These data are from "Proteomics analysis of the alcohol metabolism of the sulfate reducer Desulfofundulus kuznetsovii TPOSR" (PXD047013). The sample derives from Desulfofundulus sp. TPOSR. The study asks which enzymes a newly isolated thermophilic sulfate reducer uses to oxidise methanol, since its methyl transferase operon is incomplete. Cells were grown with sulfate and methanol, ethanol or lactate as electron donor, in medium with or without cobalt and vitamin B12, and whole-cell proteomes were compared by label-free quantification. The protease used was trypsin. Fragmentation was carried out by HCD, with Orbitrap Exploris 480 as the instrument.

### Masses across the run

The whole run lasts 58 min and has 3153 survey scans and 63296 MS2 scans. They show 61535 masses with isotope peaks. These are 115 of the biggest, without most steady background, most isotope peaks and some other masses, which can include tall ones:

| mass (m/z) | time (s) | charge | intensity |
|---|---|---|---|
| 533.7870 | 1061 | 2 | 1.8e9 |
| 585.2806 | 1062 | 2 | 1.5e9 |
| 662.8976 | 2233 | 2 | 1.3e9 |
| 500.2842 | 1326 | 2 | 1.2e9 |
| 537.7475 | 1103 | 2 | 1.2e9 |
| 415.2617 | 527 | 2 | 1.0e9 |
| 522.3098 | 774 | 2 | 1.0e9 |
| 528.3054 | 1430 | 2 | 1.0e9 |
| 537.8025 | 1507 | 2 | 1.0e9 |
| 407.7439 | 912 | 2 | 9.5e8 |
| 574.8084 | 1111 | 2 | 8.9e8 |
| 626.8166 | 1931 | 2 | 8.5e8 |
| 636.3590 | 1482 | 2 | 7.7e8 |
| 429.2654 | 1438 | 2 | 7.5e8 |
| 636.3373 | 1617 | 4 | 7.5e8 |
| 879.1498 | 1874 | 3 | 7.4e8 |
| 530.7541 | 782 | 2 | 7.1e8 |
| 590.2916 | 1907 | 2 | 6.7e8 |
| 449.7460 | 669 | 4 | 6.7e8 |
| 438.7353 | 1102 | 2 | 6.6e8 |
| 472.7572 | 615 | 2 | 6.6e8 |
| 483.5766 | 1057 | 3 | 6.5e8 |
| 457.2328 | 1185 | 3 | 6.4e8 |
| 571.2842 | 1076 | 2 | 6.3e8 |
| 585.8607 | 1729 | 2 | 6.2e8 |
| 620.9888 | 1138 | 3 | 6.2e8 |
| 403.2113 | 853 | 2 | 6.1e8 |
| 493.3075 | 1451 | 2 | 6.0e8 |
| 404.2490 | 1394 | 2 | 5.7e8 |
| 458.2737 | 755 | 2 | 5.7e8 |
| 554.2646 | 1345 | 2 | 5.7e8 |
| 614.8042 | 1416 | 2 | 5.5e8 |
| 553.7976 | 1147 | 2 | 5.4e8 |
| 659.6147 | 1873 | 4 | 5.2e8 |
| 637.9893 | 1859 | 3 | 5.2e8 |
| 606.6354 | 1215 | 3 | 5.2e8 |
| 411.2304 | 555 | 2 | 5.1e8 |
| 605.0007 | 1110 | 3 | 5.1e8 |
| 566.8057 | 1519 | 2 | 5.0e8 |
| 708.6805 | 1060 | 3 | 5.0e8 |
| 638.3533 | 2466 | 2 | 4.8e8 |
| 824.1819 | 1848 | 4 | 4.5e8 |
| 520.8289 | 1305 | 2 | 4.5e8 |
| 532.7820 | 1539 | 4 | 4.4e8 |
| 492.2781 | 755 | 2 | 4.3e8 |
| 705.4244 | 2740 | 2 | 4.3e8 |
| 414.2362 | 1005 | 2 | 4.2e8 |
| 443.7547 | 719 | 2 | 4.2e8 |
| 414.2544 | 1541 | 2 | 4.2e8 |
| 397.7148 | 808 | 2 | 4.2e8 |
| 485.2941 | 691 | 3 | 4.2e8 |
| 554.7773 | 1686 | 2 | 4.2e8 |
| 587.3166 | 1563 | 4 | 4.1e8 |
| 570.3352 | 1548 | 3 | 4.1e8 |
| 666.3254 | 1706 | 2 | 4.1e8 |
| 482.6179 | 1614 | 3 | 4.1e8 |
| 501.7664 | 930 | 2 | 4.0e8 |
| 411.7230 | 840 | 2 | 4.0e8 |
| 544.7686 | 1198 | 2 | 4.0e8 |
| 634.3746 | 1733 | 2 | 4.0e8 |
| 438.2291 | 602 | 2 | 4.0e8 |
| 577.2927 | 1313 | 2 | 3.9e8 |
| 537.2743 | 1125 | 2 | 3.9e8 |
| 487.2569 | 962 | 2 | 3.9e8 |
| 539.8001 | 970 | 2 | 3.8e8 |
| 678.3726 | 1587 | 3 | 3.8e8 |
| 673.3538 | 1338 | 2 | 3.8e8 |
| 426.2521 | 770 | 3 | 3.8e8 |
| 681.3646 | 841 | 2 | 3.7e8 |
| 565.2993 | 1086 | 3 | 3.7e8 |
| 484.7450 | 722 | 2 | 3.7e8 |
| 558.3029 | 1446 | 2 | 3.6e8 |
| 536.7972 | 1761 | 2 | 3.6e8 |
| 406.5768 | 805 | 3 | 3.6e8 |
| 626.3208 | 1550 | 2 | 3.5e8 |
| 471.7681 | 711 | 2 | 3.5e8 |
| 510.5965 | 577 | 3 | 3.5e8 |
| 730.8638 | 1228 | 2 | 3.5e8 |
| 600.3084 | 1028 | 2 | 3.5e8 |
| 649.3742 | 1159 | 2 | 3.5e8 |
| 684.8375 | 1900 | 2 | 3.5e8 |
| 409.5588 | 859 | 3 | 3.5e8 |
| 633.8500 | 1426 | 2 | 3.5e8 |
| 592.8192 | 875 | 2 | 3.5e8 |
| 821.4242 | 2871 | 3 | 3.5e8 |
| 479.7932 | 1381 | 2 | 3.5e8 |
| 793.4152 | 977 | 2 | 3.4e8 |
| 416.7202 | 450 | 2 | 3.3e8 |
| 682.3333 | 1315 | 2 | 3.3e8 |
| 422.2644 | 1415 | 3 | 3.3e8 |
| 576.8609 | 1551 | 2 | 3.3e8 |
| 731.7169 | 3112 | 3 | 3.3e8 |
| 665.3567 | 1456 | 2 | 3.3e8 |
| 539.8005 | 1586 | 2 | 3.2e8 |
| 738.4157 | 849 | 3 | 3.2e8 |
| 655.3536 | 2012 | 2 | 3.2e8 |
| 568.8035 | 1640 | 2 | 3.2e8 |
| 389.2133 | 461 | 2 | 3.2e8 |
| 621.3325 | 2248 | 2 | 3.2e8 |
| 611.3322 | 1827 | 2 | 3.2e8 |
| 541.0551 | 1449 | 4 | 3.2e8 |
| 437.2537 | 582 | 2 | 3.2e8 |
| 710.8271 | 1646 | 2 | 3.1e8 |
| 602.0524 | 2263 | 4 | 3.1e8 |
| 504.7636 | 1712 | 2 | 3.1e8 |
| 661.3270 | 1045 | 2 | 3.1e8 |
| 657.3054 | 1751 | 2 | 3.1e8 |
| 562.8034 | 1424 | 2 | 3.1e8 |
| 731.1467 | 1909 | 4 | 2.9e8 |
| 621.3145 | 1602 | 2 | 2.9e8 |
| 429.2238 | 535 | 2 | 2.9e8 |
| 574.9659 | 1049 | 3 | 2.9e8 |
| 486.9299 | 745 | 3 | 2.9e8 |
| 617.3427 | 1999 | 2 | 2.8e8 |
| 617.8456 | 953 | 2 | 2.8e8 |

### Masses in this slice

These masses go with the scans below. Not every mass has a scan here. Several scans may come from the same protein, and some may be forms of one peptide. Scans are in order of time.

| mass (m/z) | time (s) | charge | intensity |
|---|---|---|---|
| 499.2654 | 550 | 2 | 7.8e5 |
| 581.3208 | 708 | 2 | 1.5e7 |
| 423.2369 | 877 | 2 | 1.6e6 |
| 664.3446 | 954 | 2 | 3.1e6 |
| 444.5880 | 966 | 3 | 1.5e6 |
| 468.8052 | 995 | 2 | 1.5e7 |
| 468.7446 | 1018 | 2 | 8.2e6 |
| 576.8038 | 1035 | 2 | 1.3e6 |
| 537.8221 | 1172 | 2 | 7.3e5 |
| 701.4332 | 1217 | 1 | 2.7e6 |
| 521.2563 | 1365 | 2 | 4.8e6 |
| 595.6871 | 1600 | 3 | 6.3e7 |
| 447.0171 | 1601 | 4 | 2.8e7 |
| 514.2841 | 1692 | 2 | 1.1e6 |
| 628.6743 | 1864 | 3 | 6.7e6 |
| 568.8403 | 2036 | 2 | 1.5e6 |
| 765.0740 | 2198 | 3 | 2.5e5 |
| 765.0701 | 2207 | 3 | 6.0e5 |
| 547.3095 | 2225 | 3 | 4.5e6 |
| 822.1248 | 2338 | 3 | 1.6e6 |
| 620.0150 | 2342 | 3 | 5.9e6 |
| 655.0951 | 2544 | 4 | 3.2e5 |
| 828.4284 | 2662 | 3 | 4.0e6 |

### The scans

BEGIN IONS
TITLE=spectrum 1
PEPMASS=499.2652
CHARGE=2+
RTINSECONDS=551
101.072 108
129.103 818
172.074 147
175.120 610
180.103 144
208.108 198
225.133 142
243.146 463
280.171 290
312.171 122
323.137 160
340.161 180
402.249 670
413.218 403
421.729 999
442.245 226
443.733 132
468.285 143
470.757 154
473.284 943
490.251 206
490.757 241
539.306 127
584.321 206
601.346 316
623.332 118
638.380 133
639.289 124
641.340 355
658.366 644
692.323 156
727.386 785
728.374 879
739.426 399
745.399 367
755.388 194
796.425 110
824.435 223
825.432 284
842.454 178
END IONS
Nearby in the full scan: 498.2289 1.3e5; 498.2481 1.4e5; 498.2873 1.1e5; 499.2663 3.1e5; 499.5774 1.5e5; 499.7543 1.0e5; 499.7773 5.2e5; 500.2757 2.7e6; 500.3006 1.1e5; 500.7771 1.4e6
Top candidate: GGGVS[-18.0106]GQAGAVR
Assignment confidence: leaning
From: Small ribosomal subunit protein uS9 (rpsI, A0A1M6GB14, Desulfofundulus thermosubterraneus), if the peptide is right
Interpreted peaks: 101.072 = immonium Q; 172.074 = b3; 175.120 = y1; 312.171 = a5; 340.161 = b5; 402.249 = y4; 442.245 = y10 2+; 470.757 = y11 2+; 473.284 = y5; 490.251 = parent-H2O 2+; 490.757 = parent-NH3 2+; 584.321 = y6-NH3; 601.346 = y6; 641.340 = y7-NH3; 658.366 = y7; 727.386 = y8

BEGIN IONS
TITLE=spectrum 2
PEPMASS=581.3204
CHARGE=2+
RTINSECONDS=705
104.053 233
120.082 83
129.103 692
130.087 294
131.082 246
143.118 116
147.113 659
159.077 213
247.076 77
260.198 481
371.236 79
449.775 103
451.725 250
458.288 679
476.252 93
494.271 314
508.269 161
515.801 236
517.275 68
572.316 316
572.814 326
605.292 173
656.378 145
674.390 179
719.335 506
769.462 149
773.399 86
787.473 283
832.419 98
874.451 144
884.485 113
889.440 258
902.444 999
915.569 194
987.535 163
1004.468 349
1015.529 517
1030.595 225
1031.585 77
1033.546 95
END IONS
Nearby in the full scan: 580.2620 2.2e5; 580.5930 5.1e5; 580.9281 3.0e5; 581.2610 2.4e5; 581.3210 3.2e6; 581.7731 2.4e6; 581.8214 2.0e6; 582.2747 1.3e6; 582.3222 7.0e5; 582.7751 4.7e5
Top candidate: MDKIREEIK
Assignment confidence: confident
From: Oxaloacetate decarboxylase, alpha subunit (SAMN02745219_01775, A0A1M6GL86, Desulfofundulus thermosubterraneus)
Interpreted peaks: 104.053 = immonium M; 129.103 = y1-H2O; 130.087 = y1-NH3; 147.113 = y1; 247.076 = b2; 260.198 = y2; 449.775 = y7-NH3 2+; 451.725 = b7 2+; 458.288 = y7 2+; 508.269 = b8 2+; 515.801 = y8 2+; 572.316 = parent-H2O 2+; 572.814 = parent-NH3 2+; 656.378 = y5-H2O; 674.390 = y5; 769.462 = y6-H2O; 773.399 = b6; 787.473 = y6; 874.451 = a7; 902.444 = b7; 915.569 = y7; 987.535 = a8; 1015.529 = b8; 1030.595 = y8

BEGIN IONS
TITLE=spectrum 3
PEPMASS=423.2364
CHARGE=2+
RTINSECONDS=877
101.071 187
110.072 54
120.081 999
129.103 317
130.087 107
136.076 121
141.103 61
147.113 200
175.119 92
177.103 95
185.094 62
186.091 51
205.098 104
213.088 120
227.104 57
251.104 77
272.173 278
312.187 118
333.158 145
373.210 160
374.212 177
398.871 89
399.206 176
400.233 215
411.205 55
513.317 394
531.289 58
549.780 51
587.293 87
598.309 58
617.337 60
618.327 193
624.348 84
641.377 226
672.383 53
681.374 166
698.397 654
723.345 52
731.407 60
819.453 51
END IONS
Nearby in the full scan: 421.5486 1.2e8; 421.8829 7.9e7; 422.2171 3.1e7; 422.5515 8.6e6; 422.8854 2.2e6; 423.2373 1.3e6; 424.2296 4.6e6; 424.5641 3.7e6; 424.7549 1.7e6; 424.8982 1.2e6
Top candidate: FGQIQPR
Assignment confidence: confident
From: Acetoacetyl-CoA synthetase (SAMN02745219_00774, A0A1M6CVI3, Desulfofundulus thermosubterraneus)
Interpreted peaks: 101.071 = immonium Q; 120.081 = immonium F; 175.119 = y1; 177.103 = a2; 205.098 = b2; 272.173 = y2; 333.158 = b3; 400.233 = y3; 513.317 = y4; 624.348 = y5-NH3; 641.377 = y5; 681.374 = y6-NH3; 698.397 = y6

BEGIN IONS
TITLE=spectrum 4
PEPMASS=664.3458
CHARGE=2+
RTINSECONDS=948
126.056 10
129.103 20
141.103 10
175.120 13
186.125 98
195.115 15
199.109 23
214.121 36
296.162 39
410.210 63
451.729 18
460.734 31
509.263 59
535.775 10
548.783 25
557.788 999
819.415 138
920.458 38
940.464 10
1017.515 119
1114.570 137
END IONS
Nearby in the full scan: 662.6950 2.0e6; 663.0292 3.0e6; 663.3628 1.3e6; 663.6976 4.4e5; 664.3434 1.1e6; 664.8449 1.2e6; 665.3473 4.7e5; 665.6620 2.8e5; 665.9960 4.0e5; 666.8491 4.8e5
Top candidate: NVPPTPANYAQR
Assignment confidence: fairly confident
From: DEAD/DEAH box helicase (GFC01_00860, A0A6N7INE7, Desulfofundulus thermobenzoicus)
Interpreted peaks: 175.120 = y1; 186.125 = a2; 195.115 = internal-PP; 199.109 = internal-PT; 214.121 = b2; 296.162 = internal-PPT; 410.210 = y7 2+; 451.729 = y8-H2O 2+; 460.734 = y8 2+; 548.783 = y10-H2O 2+; 557.788 = y10 2+; 819.415 = y7; 920.458 = y8; 1017.515 = y9; 1114.570 = y10

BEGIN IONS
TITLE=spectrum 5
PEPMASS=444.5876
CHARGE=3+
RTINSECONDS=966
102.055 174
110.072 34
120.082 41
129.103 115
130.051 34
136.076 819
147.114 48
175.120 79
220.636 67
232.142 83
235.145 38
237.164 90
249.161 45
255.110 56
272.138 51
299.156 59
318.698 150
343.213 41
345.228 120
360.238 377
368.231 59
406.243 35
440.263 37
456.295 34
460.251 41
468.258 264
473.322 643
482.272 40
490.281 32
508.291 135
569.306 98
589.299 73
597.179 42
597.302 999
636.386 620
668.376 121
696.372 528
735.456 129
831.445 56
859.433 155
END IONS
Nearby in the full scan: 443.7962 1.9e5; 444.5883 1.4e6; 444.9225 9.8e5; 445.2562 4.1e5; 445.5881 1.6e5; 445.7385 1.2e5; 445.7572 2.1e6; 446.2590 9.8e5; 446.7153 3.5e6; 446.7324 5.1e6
Top candidate: DRPVEVYLGRK
Assignment confidence: confident
From: Small ribosomal subunit protein uS9 (rpsI, A0A1M6GB14, Desulfofundulus thermosubterraneus)
Interpreted peaks: 102.055 = immonium E; 129.103 = y1-H2O; 136.076 = immonium Y; 147.114 = y1; 237.164 = y4 2+; 255.110 = b2-NH3; 272.138 = b2; 299.156 = b5 2+; 318.698 = y5 2+; 343.213 = y3-NH3; 360.238 = y3; 368.231 = y6 2+; 406.243 = y10 3+; 440.263 = a4; 456.295 = y4-NH3; 468.258 = b4; 473.322 = y4; 482.272 = internal-RPVE; 490.281 = internal-YLGR; 569.306 = a5; 597.302 = b5; 636.386 = y5; 668.376 = a6; 696.372 = b6; 735.456 = y6; 831.445 = a7; 859.433 = b7

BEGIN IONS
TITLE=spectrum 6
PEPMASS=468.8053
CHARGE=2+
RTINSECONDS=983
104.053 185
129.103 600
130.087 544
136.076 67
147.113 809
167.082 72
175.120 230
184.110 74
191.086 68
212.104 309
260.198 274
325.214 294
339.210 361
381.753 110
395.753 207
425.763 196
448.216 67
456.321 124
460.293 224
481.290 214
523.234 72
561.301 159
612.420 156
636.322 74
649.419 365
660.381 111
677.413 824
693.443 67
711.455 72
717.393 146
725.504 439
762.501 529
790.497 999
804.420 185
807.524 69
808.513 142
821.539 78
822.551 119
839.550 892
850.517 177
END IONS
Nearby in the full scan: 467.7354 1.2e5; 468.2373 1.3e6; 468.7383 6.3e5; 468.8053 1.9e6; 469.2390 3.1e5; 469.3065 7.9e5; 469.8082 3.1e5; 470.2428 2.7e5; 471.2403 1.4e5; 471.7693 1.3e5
Top candidate: PNLRPVLK
Assignment confidence: confident
From: Small ribosomal subunit protein uS9 (rpsI, A0A1M6GB14, Desulfofundulus thermosubterraneus)
Interpreted peaks: 129.103 = y1-H2O; 130.087 = y1-NH3; 147.113 = y1; 184.110 = a2; 212.104 = b2; 260.198 = y2; 339.210 = b6 2+; 395.753 = b7 2+; 456.321 = y4; 460.293 = parent-NH3 2+; 481.290 = b4; 612.420 = y5; 649.419 = a6; 660.381 = b6-NH3; 677.413 = b6; 725.504 = y6; 762.501 = a7; 790.497 = b7; 839.550 = y7

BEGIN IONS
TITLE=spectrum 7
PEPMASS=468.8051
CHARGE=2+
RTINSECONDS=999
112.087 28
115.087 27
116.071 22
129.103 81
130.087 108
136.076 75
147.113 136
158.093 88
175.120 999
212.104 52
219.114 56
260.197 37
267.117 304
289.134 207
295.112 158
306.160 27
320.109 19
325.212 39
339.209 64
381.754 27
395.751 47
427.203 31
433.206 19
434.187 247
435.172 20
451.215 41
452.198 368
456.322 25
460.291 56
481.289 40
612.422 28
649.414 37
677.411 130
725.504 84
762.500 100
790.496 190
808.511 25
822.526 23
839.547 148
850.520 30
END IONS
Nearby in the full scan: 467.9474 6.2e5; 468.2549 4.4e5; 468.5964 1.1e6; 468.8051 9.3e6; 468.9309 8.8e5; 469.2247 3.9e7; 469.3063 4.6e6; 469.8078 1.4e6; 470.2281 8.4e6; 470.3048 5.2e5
The same precursor as scan 6 and at about the same time. The peaks in common include scan 6's b7, b7 2+, y1, y2, y4, y5, y6 and y7.
Top candidate: PNLRPVLK
Assignment confidence: confident
From: Small ribosomal subunit protein uS9 (rpsI, A0A1M6GB14, Desulfofundulus thermosubterraneus)
Interpreted peaks: 112.087 = immonium R-NH3; 129.103 = y1-H2O; 130.087 = y1-NH3; 147.113 = y1; 212.104 = b2; 260.197 = y2; 339.209 = b6 2+; 395.751 = b7 2+; 456.322 = y4; 460.291 = parent-NH3 2+; 481.289 = b4; 612.422 = y5; 649.414 = a6; 677.411 = b6; 725.504 = y6; 762.500 = a7; 790.496 = b7; 822.526 = y7-NH3; 839.547 = y7

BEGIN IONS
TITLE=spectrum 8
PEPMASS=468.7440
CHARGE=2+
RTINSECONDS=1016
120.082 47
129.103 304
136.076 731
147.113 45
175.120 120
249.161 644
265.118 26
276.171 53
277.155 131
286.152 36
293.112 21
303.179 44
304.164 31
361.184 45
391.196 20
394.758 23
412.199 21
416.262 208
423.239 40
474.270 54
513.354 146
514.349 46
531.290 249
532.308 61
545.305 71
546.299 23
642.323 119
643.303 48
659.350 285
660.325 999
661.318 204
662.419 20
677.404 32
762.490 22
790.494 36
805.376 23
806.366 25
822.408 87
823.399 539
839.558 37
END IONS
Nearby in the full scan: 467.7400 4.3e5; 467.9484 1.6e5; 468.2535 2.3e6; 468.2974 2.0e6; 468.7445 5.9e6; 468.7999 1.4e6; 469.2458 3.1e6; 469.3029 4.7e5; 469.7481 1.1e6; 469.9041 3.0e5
Top candidate: LYEDLQR
Assignment confidence: confident
From: DEAD/DEAH box helicase (GFC01_00860, A0A6N7INE7, Desulfofundulus thermobenzoicus)
Interpreted peaks: 136.076 = immonium Y; 175.120 = y1; 249.161 = a2; 265.118 = internal-YE-CO; 277.155 = b2; 286.152 = y2-NH3; 293.112 = internal-YE; 303.179 = y2; 412.199 = y6 2+; 416.262 = y3; 531.290 = y4; 642.323 = y5-H2O; 643.303 = y5-NH3; 806.366 = y6-NH3; 823.399 = y6

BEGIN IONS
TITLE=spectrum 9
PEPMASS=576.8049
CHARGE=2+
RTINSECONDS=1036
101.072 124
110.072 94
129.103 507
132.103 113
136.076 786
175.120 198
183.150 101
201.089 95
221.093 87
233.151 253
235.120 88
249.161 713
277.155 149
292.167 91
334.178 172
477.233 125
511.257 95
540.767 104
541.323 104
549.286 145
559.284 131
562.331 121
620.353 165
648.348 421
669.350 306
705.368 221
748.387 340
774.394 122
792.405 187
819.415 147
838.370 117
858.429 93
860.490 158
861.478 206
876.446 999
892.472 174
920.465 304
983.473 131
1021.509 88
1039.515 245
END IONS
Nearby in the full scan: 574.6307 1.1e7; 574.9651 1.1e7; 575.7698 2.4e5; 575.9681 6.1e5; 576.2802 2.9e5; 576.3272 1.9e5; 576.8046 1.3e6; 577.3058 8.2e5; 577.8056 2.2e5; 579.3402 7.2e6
Top candidate: LYGAGTLNESK
Assignment confidence: fairly confident
From: SNF2 family N-terminal domain-containing protein (SAMN02745219_00717, A0A1M6CQ88, Desulfofundulus thermosubterraneus)
Interpreted peaks: 129.103 = y1-H2O; 136.076 = immonium Y; 221.093 = internal-YG; 249.161 = a2; 277.155 = b2; 334.178 = b3; 477.233 = y4; 511.257 = y10-H2O 2+; 748.387 = y7; 819.415 = y8; 858.429 = y9-H2O; 876.446 = y9; 1021.509 = y10-H2O; 1039.515 = y10

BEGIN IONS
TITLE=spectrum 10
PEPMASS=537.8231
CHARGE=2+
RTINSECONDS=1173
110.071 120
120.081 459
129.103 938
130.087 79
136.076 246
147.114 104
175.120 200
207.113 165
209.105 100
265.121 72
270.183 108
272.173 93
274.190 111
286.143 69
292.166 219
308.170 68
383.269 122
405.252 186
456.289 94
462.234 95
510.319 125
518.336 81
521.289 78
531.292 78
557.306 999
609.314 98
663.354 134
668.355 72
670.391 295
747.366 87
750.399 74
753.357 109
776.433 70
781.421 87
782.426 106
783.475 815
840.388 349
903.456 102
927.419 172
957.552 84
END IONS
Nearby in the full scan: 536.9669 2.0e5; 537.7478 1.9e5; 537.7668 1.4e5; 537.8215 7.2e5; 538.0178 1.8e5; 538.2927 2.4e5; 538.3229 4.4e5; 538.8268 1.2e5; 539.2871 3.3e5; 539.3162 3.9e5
Top candidate: YKLIPGEVR
Assignment confidence: confident
From: Oxaloacetate decarboxylase, alpha subunit (SAMN02745219_01775, A0A1M6GL86, Desulfofundulus thermosubterraneus)
Interpreted peaks: 136.076 = immonium Y; 175.120 = y1; 274.190 = y2; 286.143 = internal-GEV; 292.166 = b2; 405.252 = b3; 456.289 = y8 2+; 518.336 = b4; 557.306 = y5; 670.391 = y6; 783.475 = y7
Probably mixed in: FSSGSFTEGR (2+, m/z 537.75): 462.234 = y4; 753.357 = y7; 840.388 = y8; 927.419 = y9

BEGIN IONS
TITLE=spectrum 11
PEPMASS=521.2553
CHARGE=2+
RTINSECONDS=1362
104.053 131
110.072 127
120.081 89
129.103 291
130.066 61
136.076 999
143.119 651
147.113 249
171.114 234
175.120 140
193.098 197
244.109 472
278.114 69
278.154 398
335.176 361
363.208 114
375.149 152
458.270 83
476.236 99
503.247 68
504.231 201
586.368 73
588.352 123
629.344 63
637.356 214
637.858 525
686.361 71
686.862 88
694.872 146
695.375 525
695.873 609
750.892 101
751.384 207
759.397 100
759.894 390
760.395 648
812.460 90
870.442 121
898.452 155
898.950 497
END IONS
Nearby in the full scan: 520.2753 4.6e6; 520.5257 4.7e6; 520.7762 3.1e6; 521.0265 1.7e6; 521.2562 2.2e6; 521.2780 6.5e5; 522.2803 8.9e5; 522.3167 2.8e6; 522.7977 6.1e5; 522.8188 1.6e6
Top candidate: not identified

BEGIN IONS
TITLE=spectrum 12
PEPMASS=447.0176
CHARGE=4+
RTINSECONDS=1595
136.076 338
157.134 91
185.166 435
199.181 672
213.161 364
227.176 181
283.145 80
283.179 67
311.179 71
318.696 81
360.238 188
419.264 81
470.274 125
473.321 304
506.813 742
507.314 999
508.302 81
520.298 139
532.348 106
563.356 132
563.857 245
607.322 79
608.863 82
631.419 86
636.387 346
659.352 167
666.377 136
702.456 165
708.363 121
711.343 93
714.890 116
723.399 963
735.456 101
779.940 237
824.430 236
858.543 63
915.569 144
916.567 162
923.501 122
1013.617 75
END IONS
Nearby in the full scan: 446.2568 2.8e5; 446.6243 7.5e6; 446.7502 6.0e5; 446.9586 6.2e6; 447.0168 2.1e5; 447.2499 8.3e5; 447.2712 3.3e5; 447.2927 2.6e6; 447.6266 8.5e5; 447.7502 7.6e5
Against scan 5, the neutral mass is about 453.30 Da heavier. Shared peaks include scan 5's y3, y4, y5, y5 2+ and y6.
Top candidate: IIINDRPVEVYLGRK
Assignment confidence: confident
From: Small ribosomal subunit protein uS9 (rpsI, A0A1M6GB14, Desulfofundulus thermosubterraneus)
Interpreted peaks: 136.076 = immonium Y; 199.181 = a2; 227.176 = b2; 318.696 = y5 2+; 360.238 = y3; 473.321 = y4; 520.298 = y13 3+; 608.863 = y10 2+; 636.387 = y5; 666.377 = y11 2+; 714.890 = y12-NH3 2+; 723.399 = y12 2+; 735.456 = y6; 779.940 = y13 2+

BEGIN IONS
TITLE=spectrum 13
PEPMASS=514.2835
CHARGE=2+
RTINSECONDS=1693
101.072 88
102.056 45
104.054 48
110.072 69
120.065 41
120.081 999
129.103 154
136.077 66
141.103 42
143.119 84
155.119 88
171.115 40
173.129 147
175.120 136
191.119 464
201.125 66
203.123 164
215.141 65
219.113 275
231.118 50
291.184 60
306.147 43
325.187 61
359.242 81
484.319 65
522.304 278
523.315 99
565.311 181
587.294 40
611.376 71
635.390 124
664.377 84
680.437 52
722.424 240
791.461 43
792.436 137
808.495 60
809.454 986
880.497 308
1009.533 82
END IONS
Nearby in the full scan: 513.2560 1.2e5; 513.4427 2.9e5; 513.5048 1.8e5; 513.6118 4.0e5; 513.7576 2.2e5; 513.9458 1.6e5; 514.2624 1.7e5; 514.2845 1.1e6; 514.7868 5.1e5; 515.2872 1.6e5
Top candidate: FASSLYALR
Assignment confidence: confident
From: SNF2 family N-terminal domain-containing protein (SAMN02745219_00717, A0A1M6CQ88, Desulfofundulus thermosubterraneus)
Interpreted peaks: 120.081 = immonium F; 136.077 = immonium Y; 173.129 = internal-SL-CO; 175.120 = y1; 191.119 = a2; 201.125 = internal-SL; 219.113 = b2; 306.147 = b3; 359.242 = y3; 522.304 = y4; 635.390 = y5; 722.424 = y6; 792.436 = y7-NH3; 809.454 = y7; 880.497 = y8

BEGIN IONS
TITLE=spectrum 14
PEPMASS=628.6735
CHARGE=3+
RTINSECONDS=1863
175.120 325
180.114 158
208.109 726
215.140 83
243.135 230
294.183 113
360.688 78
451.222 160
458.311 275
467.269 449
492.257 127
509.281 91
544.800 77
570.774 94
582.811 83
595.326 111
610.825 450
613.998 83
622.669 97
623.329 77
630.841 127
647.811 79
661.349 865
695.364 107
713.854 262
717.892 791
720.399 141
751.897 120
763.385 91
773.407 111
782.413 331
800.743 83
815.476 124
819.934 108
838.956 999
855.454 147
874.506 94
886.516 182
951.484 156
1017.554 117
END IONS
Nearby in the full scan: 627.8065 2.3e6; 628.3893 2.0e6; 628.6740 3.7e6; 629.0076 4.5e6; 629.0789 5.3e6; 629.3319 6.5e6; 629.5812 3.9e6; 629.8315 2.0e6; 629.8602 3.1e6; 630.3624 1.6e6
Top candidate: unassigned

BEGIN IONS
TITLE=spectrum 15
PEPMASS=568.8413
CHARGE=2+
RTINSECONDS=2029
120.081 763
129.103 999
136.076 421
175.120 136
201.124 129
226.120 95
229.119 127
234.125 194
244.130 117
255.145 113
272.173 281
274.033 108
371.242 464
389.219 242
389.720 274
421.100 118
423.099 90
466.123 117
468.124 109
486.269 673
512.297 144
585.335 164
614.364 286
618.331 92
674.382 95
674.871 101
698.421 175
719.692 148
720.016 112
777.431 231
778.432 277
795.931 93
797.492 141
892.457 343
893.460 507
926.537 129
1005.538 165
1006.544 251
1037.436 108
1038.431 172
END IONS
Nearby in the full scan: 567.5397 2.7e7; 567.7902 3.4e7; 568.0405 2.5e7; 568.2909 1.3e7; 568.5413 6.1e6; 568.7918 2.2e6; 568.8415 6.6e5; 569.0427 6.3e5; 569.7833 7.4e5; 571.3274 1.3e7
Top candidate: LPEVLAEIPR
Assignment confidence: confident
From: Oxaloacetate decarboxylase, alpha subunit (SAMN02745219_01775, A0A1M6GL86, Desulfofundulus thermosubterraneus)
Interpreted peaks: 175.120 = y1; 255.145 = y2-NH3; 272.173 = y2; 512.297 = y9 2+; 585.335 = y5; 698.421 = y6; 797.492 = y7; 926.537 = y8

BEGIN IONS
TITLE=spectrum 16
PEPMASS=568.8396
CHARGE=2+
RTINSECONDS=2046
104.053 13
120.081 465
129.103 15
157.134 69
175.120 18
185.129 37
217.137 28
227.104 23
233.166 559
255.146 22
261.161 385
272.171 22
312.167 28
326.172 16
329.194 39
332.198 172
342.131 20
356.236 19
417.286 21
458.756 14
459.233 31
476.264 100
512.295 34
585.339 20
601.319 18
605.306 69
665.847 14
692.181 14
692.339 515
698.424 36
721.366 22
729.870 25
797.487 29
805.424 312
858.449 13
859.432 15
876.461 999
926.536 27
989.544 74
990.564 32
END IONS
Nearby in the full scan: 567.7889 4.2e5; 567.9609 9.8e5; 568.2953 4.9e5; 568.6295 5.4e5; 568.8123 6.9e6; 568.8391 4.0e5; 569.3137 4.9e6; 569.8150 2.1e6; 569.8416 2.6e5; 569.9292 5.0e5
Same precursor as scan 15 and at about the same time. Recurring here: that scan's y1, y2, y5, y6, y7, y8 and y9 2+.
Top candidate: LPEVLAEIPR
Assignment confidence: fairly confident
From: Oxaloacetate decarboxylase, alpha subunit (SAMN02745219_01775, A0A1M6GL86, Desulfofundulus thermosubterraneus)
Interpreted peaks: 175.120 = y1; 255.146 = y2-NH3; 272.171 = y2; 512.295 = y9 2+; 585.339 = y5; 698.424 = y6; 797.487 = y7; 926.536 = y8

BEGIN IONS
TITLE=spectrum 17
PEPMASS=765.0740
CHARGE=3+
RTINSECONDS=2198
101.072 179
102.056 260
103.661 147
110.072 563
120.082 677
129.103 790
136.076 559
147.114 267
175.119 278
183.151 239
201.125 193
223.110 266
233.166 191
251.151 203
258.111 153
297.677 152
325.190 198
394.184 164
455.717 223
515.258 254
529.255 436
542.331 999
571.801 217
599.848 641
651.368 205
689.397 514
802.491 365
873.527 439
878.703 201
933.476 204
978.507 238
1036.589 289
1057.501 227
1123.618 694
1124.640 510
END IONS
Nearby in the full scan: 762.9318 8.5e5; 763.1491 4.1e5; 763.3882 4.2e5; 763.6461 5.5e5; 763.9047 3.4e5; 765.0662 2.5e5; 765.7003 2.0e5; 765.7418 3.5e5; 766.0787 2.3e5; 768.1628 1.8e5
Top candidate: HLAKSEEDFISYALFPQVAK
Assignment confidence: confident
From: Oxaloacetate decarboxylase, alpha subunit (SAMN02745219_01775, A0A1M6GL86, Desulfofundulus thermosubterraneus)
Interpreted peaks: 101.072 = immonium Q; 102.056 = immonium E; 110.072 = immonium H; 120.082 = immonium F; 129.103 = y1-H2O; 136.076 = immonium Y; 147.114 = y1; 201.125 = y2-NH3; 251.151 = b2; 325.190 = internal-PQV; 455.717 = b8 2+; 529.255 = b9 2+; 542.331 = y5; 689.397 = y6; 802.491 = y7; 873.527 = y8; 1036.589 = y9; 1057.501 = b9; 1123.618 = y10

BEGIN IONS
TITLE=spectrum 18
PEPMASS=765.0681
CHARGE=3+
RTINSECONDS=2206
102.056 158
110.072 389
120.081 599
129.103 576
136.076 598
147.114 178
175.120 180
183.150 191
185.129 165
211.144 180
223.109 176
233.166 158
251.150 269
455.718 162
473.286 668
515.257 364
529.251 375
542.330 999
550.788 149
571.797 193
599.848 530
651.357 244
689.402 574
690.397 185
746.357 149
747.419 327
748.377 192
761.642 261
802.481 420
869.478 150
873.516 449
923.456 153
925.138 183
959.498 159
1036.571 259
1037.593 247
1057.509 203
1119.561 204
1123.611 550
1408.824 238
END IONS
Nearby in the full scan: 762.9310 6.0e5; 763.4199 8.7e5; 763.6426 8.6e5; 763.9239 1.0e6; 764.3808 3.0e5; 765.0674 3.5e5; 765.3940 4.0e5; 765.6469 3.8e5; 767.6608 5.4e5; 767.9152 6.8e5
Same precursor as scan 17 and at about the same time. Recurring here: that scan's b9 2+, y1, y5, y6, y7, y8, y9 and y10.
Top candidate: HLAKSEEDFISYALFPQVAK
Assignment confidence: confident
From: Oxaloacetate decarboxylase, alpha subunit (SAMN02745219_01775, A0A1M6GL86, Desulfofundulus thermosubterraneus)
Interpreted peaks: 102.056 = immonium E; 110.072 = immonium H; 120.081 = immonium F; 129.103 = y1-H2O; 136.076 = immonium Y; 147.114 = y1; 185.129 = internal-LA; 251.150 = b2; 455.718 = b8 2+; 529.251 = b9 2+; 542.330 = y5; 689.402 = y6; 746.357 = b13 2+; 802.481 = y7; 873.516 = y8; 1036.571 = y9; 1057.509 = b9; 1123.611 = y10

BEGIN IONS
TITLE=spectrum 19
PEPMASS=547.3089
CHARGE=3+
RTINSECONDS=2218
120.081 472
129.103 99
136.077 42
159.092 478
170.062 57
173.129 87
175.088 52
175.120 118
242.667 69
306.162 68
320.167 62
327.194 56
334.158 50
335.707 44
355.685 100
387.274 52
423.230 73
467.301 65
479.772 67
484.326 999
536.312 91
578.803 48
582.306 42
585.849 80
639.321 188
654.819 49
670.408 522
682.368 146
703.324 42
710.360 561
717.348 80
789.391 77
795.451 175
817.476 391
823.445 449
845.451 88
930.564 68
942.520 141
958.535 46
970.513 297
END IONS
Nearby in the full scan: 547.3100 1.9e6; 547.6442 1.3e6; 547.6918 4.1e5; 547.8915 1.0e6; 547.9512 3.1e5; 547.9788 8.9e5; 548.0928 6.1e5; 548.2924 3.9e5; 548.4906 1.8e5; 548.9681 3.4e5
Top candidate: ARPAGEGALFWPVLR
Assignment confidence: confident
From: SNF2 family N-terminal domain-containing protein (SAMN02745219_00717, A0A1M6CQ88, Desulfofundulus thermosubterraneus)
Interpreted peaks: 120.081 = immonium F; 159.092 = immonium W; 175.120 = y1; 242.667 = y4 2+; 306.162 = internal-FW-CO; 320.167 = b7 2+; 327.194 = y5-NH3 2+; 334.158 = internal-FW; 335.707 = y5 2+; 355.685 = b8 2+; 387.274 = y3; 467.301 = y4-NH3; 484.326 = y4; 578.803 = b11 2+; 582.306 = b6; 639.321 = b7; 670.408 = y5; 682.368 = a8; 710.360 = b8; 795.451 = a9; 817.476 = y6; 823.445 = b9; 930.564 = y7; 942.520 = a10; 970.513 = b10

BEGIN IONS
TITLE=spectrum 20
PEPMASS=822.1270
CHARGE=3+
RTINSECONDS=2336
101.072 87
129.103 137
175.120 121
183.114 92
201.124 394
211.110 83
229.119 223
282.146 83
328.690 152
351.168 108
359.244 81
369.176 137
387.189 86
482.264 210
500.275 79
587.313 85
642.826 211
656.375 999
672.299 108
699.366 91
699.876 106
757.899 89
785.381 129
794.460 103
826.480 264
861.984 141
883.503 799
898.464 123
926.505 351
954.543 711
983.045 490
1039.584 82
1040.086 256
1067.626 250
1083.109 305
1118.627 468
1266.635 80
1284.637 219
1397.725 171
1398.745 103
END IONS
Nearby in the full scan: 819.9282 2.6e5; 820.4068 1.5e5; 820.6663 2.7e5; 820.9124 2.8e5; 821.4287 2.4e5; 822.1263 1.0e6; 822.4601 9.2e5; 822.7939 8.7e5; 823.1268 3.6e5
Top candidate: EVASLIEEREQILAGGLPAEALR
Assignment confidence: fairly confident
From: SNF2 family N-terminal domain-containing protein (SAMN02745219_00717, A0A1M6CQ88, Desulfofundulus thermosubterraneus)
Interpreted peaks: 101.072 = immonium Q; 175.120 = y1; 201.124 = a2; 211.110 = b2-H2O; 229.119 = b2; 282.146 = b3-H2O; 328.690 = y6 2+; 359.244 = y3; 369.176 = b4-H2O; 387.189 = b4; 482.264 = b5-H2O; 500.275 = b5; 642.826 = b11 2+; 656.375 = y6; 699.366 = b12 2+; 826.480 = y8; 861.984 = y16 2+; 883.503 = y9; 926.505 = y17 2+; 954.543 = y10; 983.045 = y18 2+; 1039.584 = y19 2+; 1067.626 = y11; 1083.109 = y20 2+; 1118.627 = y21 2+; 1266.635 = b11-H2O; 1284.637 = b11; 1397.725 = b12

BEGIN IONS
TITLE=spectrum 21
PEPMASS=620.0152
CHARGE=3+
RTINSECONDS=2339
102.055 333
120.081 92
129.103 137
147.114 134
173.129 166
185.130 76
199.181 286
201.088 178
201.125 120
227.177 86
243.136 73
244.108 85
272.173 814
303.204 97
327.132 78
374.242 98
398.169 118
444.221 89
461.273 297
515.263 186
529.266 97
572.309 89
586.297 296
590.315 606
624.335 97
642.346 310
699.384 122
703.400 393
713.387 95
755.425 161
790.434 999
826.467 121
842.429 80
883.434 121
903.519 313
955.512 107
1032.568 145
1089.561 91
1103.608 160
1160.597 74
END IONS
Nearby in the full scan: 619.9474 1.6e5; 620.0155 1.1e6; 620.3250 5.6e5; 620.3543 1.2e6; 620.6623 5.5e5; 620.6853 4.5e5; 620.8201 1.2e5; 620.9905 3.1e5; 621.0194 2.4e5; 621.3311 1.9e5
Top candidate: LIDQTAIAELSLESAGVK
Assignment confidence: confident
From: Oxaloacetate decarboxylase, alpha subunit (SAMN02745219_01775, A0A1M6GL86, Desulfofundulus thermosubterraneus)
Interpreted peaks: 102.055 = immonium E; 129.103 = y1-H2O; 147.114 = y1; 173.129 = internal-LS-CO; 185.130 = internal-AI; 199.181 = a2; 201.088 = internal-AE; 201.125 = internal-LS; 227.177 = b2; 243.136 = internal-EL; 303.204 = y3; 374.242 = y4; 461.273 = y5; 572.309 = y6-H2O; 590.315 = y6; 624.335 = b6-H2O; 642.346 = b6; 703.400 = y7; 755.425 = b7; 790.434 = y8; 826.467 = b8; 903.519 = y9; 955.512 = b9; 1032.568 = y10; 1103.608 = y11

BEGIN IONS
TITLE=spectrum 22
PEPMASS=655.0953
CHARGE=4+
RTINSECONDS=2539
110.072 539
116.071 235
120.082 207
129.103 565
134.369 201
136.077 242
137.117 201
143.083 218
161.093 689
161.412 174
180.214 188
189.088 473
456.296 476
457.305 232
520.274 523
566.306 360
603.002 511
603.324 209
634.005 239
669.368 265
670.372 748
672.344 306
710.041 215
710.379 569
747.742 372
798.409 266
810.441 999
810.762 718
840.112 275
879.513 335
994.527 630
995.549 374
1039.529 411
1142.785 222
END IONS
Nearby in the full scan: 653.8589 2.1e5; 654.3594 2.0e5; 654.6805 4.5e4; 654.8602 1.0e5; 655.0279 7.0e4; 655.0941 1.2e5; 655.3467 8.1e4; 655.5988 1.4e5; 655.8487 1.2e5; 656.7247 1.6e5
Top candidate: TSSTLIDGRPVDMLHDFYIPALR
Assignment confidence: fairly confident
From: SNF2 family N-terminal domain-containing protein (SAMN02745219_00717, A0A1M6CQ88, Desulfofundulus thermosubterraneus)
Interpreted peaks: 110.072 = immonium H; 120.082 = immonium F; 136.077 = immonium Y; 161.093 = a2; 189.088 = b2; 456.296 = y4; 566.306 = y9 2+; 634.005 = y16 3+; 672.344 = y17 3+; 710.041 = y18 3+; 747.742 = y19 3+; 810.441 = y21 3+; 879.513 = y7; 994.527 = y8

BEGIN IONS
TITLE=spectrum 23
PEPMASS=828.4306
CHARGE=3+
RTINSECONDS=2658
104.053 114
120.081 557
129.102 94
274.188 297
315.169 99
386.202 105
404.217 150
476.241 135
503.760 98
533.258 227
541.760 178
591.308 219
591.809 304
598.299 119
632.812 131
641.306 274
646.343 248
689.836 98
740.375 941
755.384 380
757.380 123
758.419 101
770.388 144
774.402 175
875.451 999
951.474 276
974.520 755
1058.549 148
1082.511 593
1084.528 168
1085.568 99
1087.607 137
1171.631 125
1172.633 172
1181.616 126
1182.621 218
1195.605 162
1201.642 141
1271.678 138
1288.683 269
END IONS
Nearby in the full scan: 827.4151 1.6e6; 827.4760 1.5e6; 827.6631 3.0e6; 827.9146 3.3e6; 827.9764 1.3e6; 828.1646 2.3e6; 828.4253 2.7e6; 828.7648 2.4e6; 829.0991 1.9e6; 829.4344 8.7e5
Top candidate: VFEHQVPGGMISNLVTQLEEQK
Assignment confidence: confident
From: Oxaloacetate decarboxylase, alpha subunit (SAMN02745219_01775, A0A1M6GL86, Desulfofundulus thermosubterraneus)
Interpreted peaks: 104.053 = immonium M; 120.081 = immonium F; 129.102 = y1-H2O; 315.169 = internal-ISN; 386.202 = y3-H2O; 404.217 = y3; 476.241 = b9 2+; 533.258 = y4; 541.760 = b10 2+; 598.299 = b11 2+; 632.812 = b12-H2O 2+; 641.306 = b5; 646.343 = y5; 689.836 = b13-H2O 2+; 740.375 = b6; 755.384 = b14 2+; 757.380 = y6-NH3; 774.402 = y6; 875.451 = y7; 951.474 = b9; 974.520 = y8; 1082.511 = b10; 1087.607 = y9; 1195.605 = b11; 1201.642 = y10; 1288.683 = y11

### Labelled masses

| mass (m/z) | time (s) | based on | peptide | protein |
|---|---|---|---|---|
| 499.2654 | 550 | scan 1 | GGGVS[-18.0106]GQAGAVR (uncertain) | rpsI, if the peptide is right |
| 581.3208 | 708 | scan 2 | MDKIREEIK | Oxaloacetate decarboxylase, alpha subunit (A0A1M6GL86) |
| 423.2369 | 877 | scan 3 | FGQIQPR | Acetoacetyl-CoA synthetase (A0A1M6CVI3) |
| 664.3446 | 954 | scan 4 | NVPPTPANYAQR | DEAD/DEAH box helicase (A0A6N7INE7) |
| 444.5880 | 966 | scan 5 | DRPVEVYLGRK | rpsI |
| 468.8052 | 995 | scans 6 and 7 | PNLRPVLK | rpsI |
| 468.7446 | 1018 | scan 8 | LYEDLQR | DEAD/DEAH box helicase (A0A6N7INE7) |
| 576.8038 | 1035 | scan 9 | LYGAGTLNESK | SNF2 family N-terminal domain-containing protein (A0A1M6CQ88) |
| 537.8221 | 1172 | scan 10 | YKLIPGEVR | Oxaloacetate decarboxylase, alpha subunit (A0A1M6GL86) |
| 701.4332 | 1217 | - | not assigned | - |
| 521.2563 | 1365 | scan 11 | not assigned | - |
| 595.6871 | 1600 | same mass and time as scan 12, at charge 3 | IIINDRPVEVYLGRK | rpsI |
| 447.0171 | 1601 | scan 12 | IIINDRPVEVYLGRK | rpsI |
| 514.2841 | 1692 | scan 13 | FASSLYALR | SNF2 family N-terminal domain-containing protein (A0A1M6CQ88) |
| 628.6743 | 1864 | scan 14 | not assigned | - |
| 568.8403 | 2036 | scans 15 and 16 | LPEVLAEIPR | Oxaloacetate decarboxylase, alpha subunit (A0A1M6GL86) |
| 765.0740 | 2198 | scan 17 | HLAKSEEDFISYALFPQVAK | Oxaloacetate decarboxylase, alpha subunit (A0A1M6GL86) |
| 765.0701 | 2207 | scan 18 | HLAKSEEDFISYALFPQVAK | Oxaloacetate decarboxylase, alpha subunit (A0A1M6GL86) |
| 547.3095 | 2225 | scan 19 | ARPAGEGALFWPVLR | SNF2 family N-terminal domain-containing protein (A0A1M6CQ88) |
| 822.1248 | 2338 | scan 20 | EVASLIEEREQILAGGLPAEALR | SNF2 family N-terminal domain-containing protein (A0A1M6CQ88) |
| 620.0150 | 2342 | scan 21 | LIDQTAIAELSLESAGVK | Oxaloacetate decarboxylase, alpha subunit (A0A1M6GL86) |
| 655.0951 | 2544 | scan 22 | TSSTLIDGRPVDMLHDFYIPALR | SNF2 family N-terminal domain-containing protein (A0A1M6CQ88) |
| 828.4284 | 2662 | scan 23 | VFEHQVPGGMISNLVTQLEEQK | Oxaloacetate decarboxylase, alpha subunit (A0A1M6GL86) |

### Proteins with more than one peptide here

- Scans 2, 10, 15, 16, 17, 18, 21 and 23: 6 peptides of Oxaloacetate decarboxylase, alpha subunit (SAMN02745219_01775, A0A1M6GL86, Desulfofundulus thermosubterraneus). These scans cover residues 290-311, 316-325, 357-365, 406-434 and 482-499 of its 623 residues.
- Scans 4 and 8: 2 peptides of DEAD/DEAH box helicase (GFC01_00860, A0A6N7INE7, Desulfofundulus thermobenzoicus). These scans cover residues 682-688 and 960-971 of its 1671 residues.
- Scans 5, 6, 7 and 12: 3 peptides of Small ribosomal subunit protein uS9 (rpsI, A0A1M6GB14, Desulfofundulus thermosubterraneus). These scans cover residues 28-42 and 92-99 of its 130 residues. Scan 1 may belong here too.
- Scans 9, 13, 19, 20 and 22: 5 peptides of SNF2 family N-terminal domain-containing protein (SAMN02745219_00717, A0A1M6CQ88, Desulfofundulus thermosubterraneus). These scans cover residues 24-46, 179-189, 675-683 and 1196-1233 of its 1303 residues.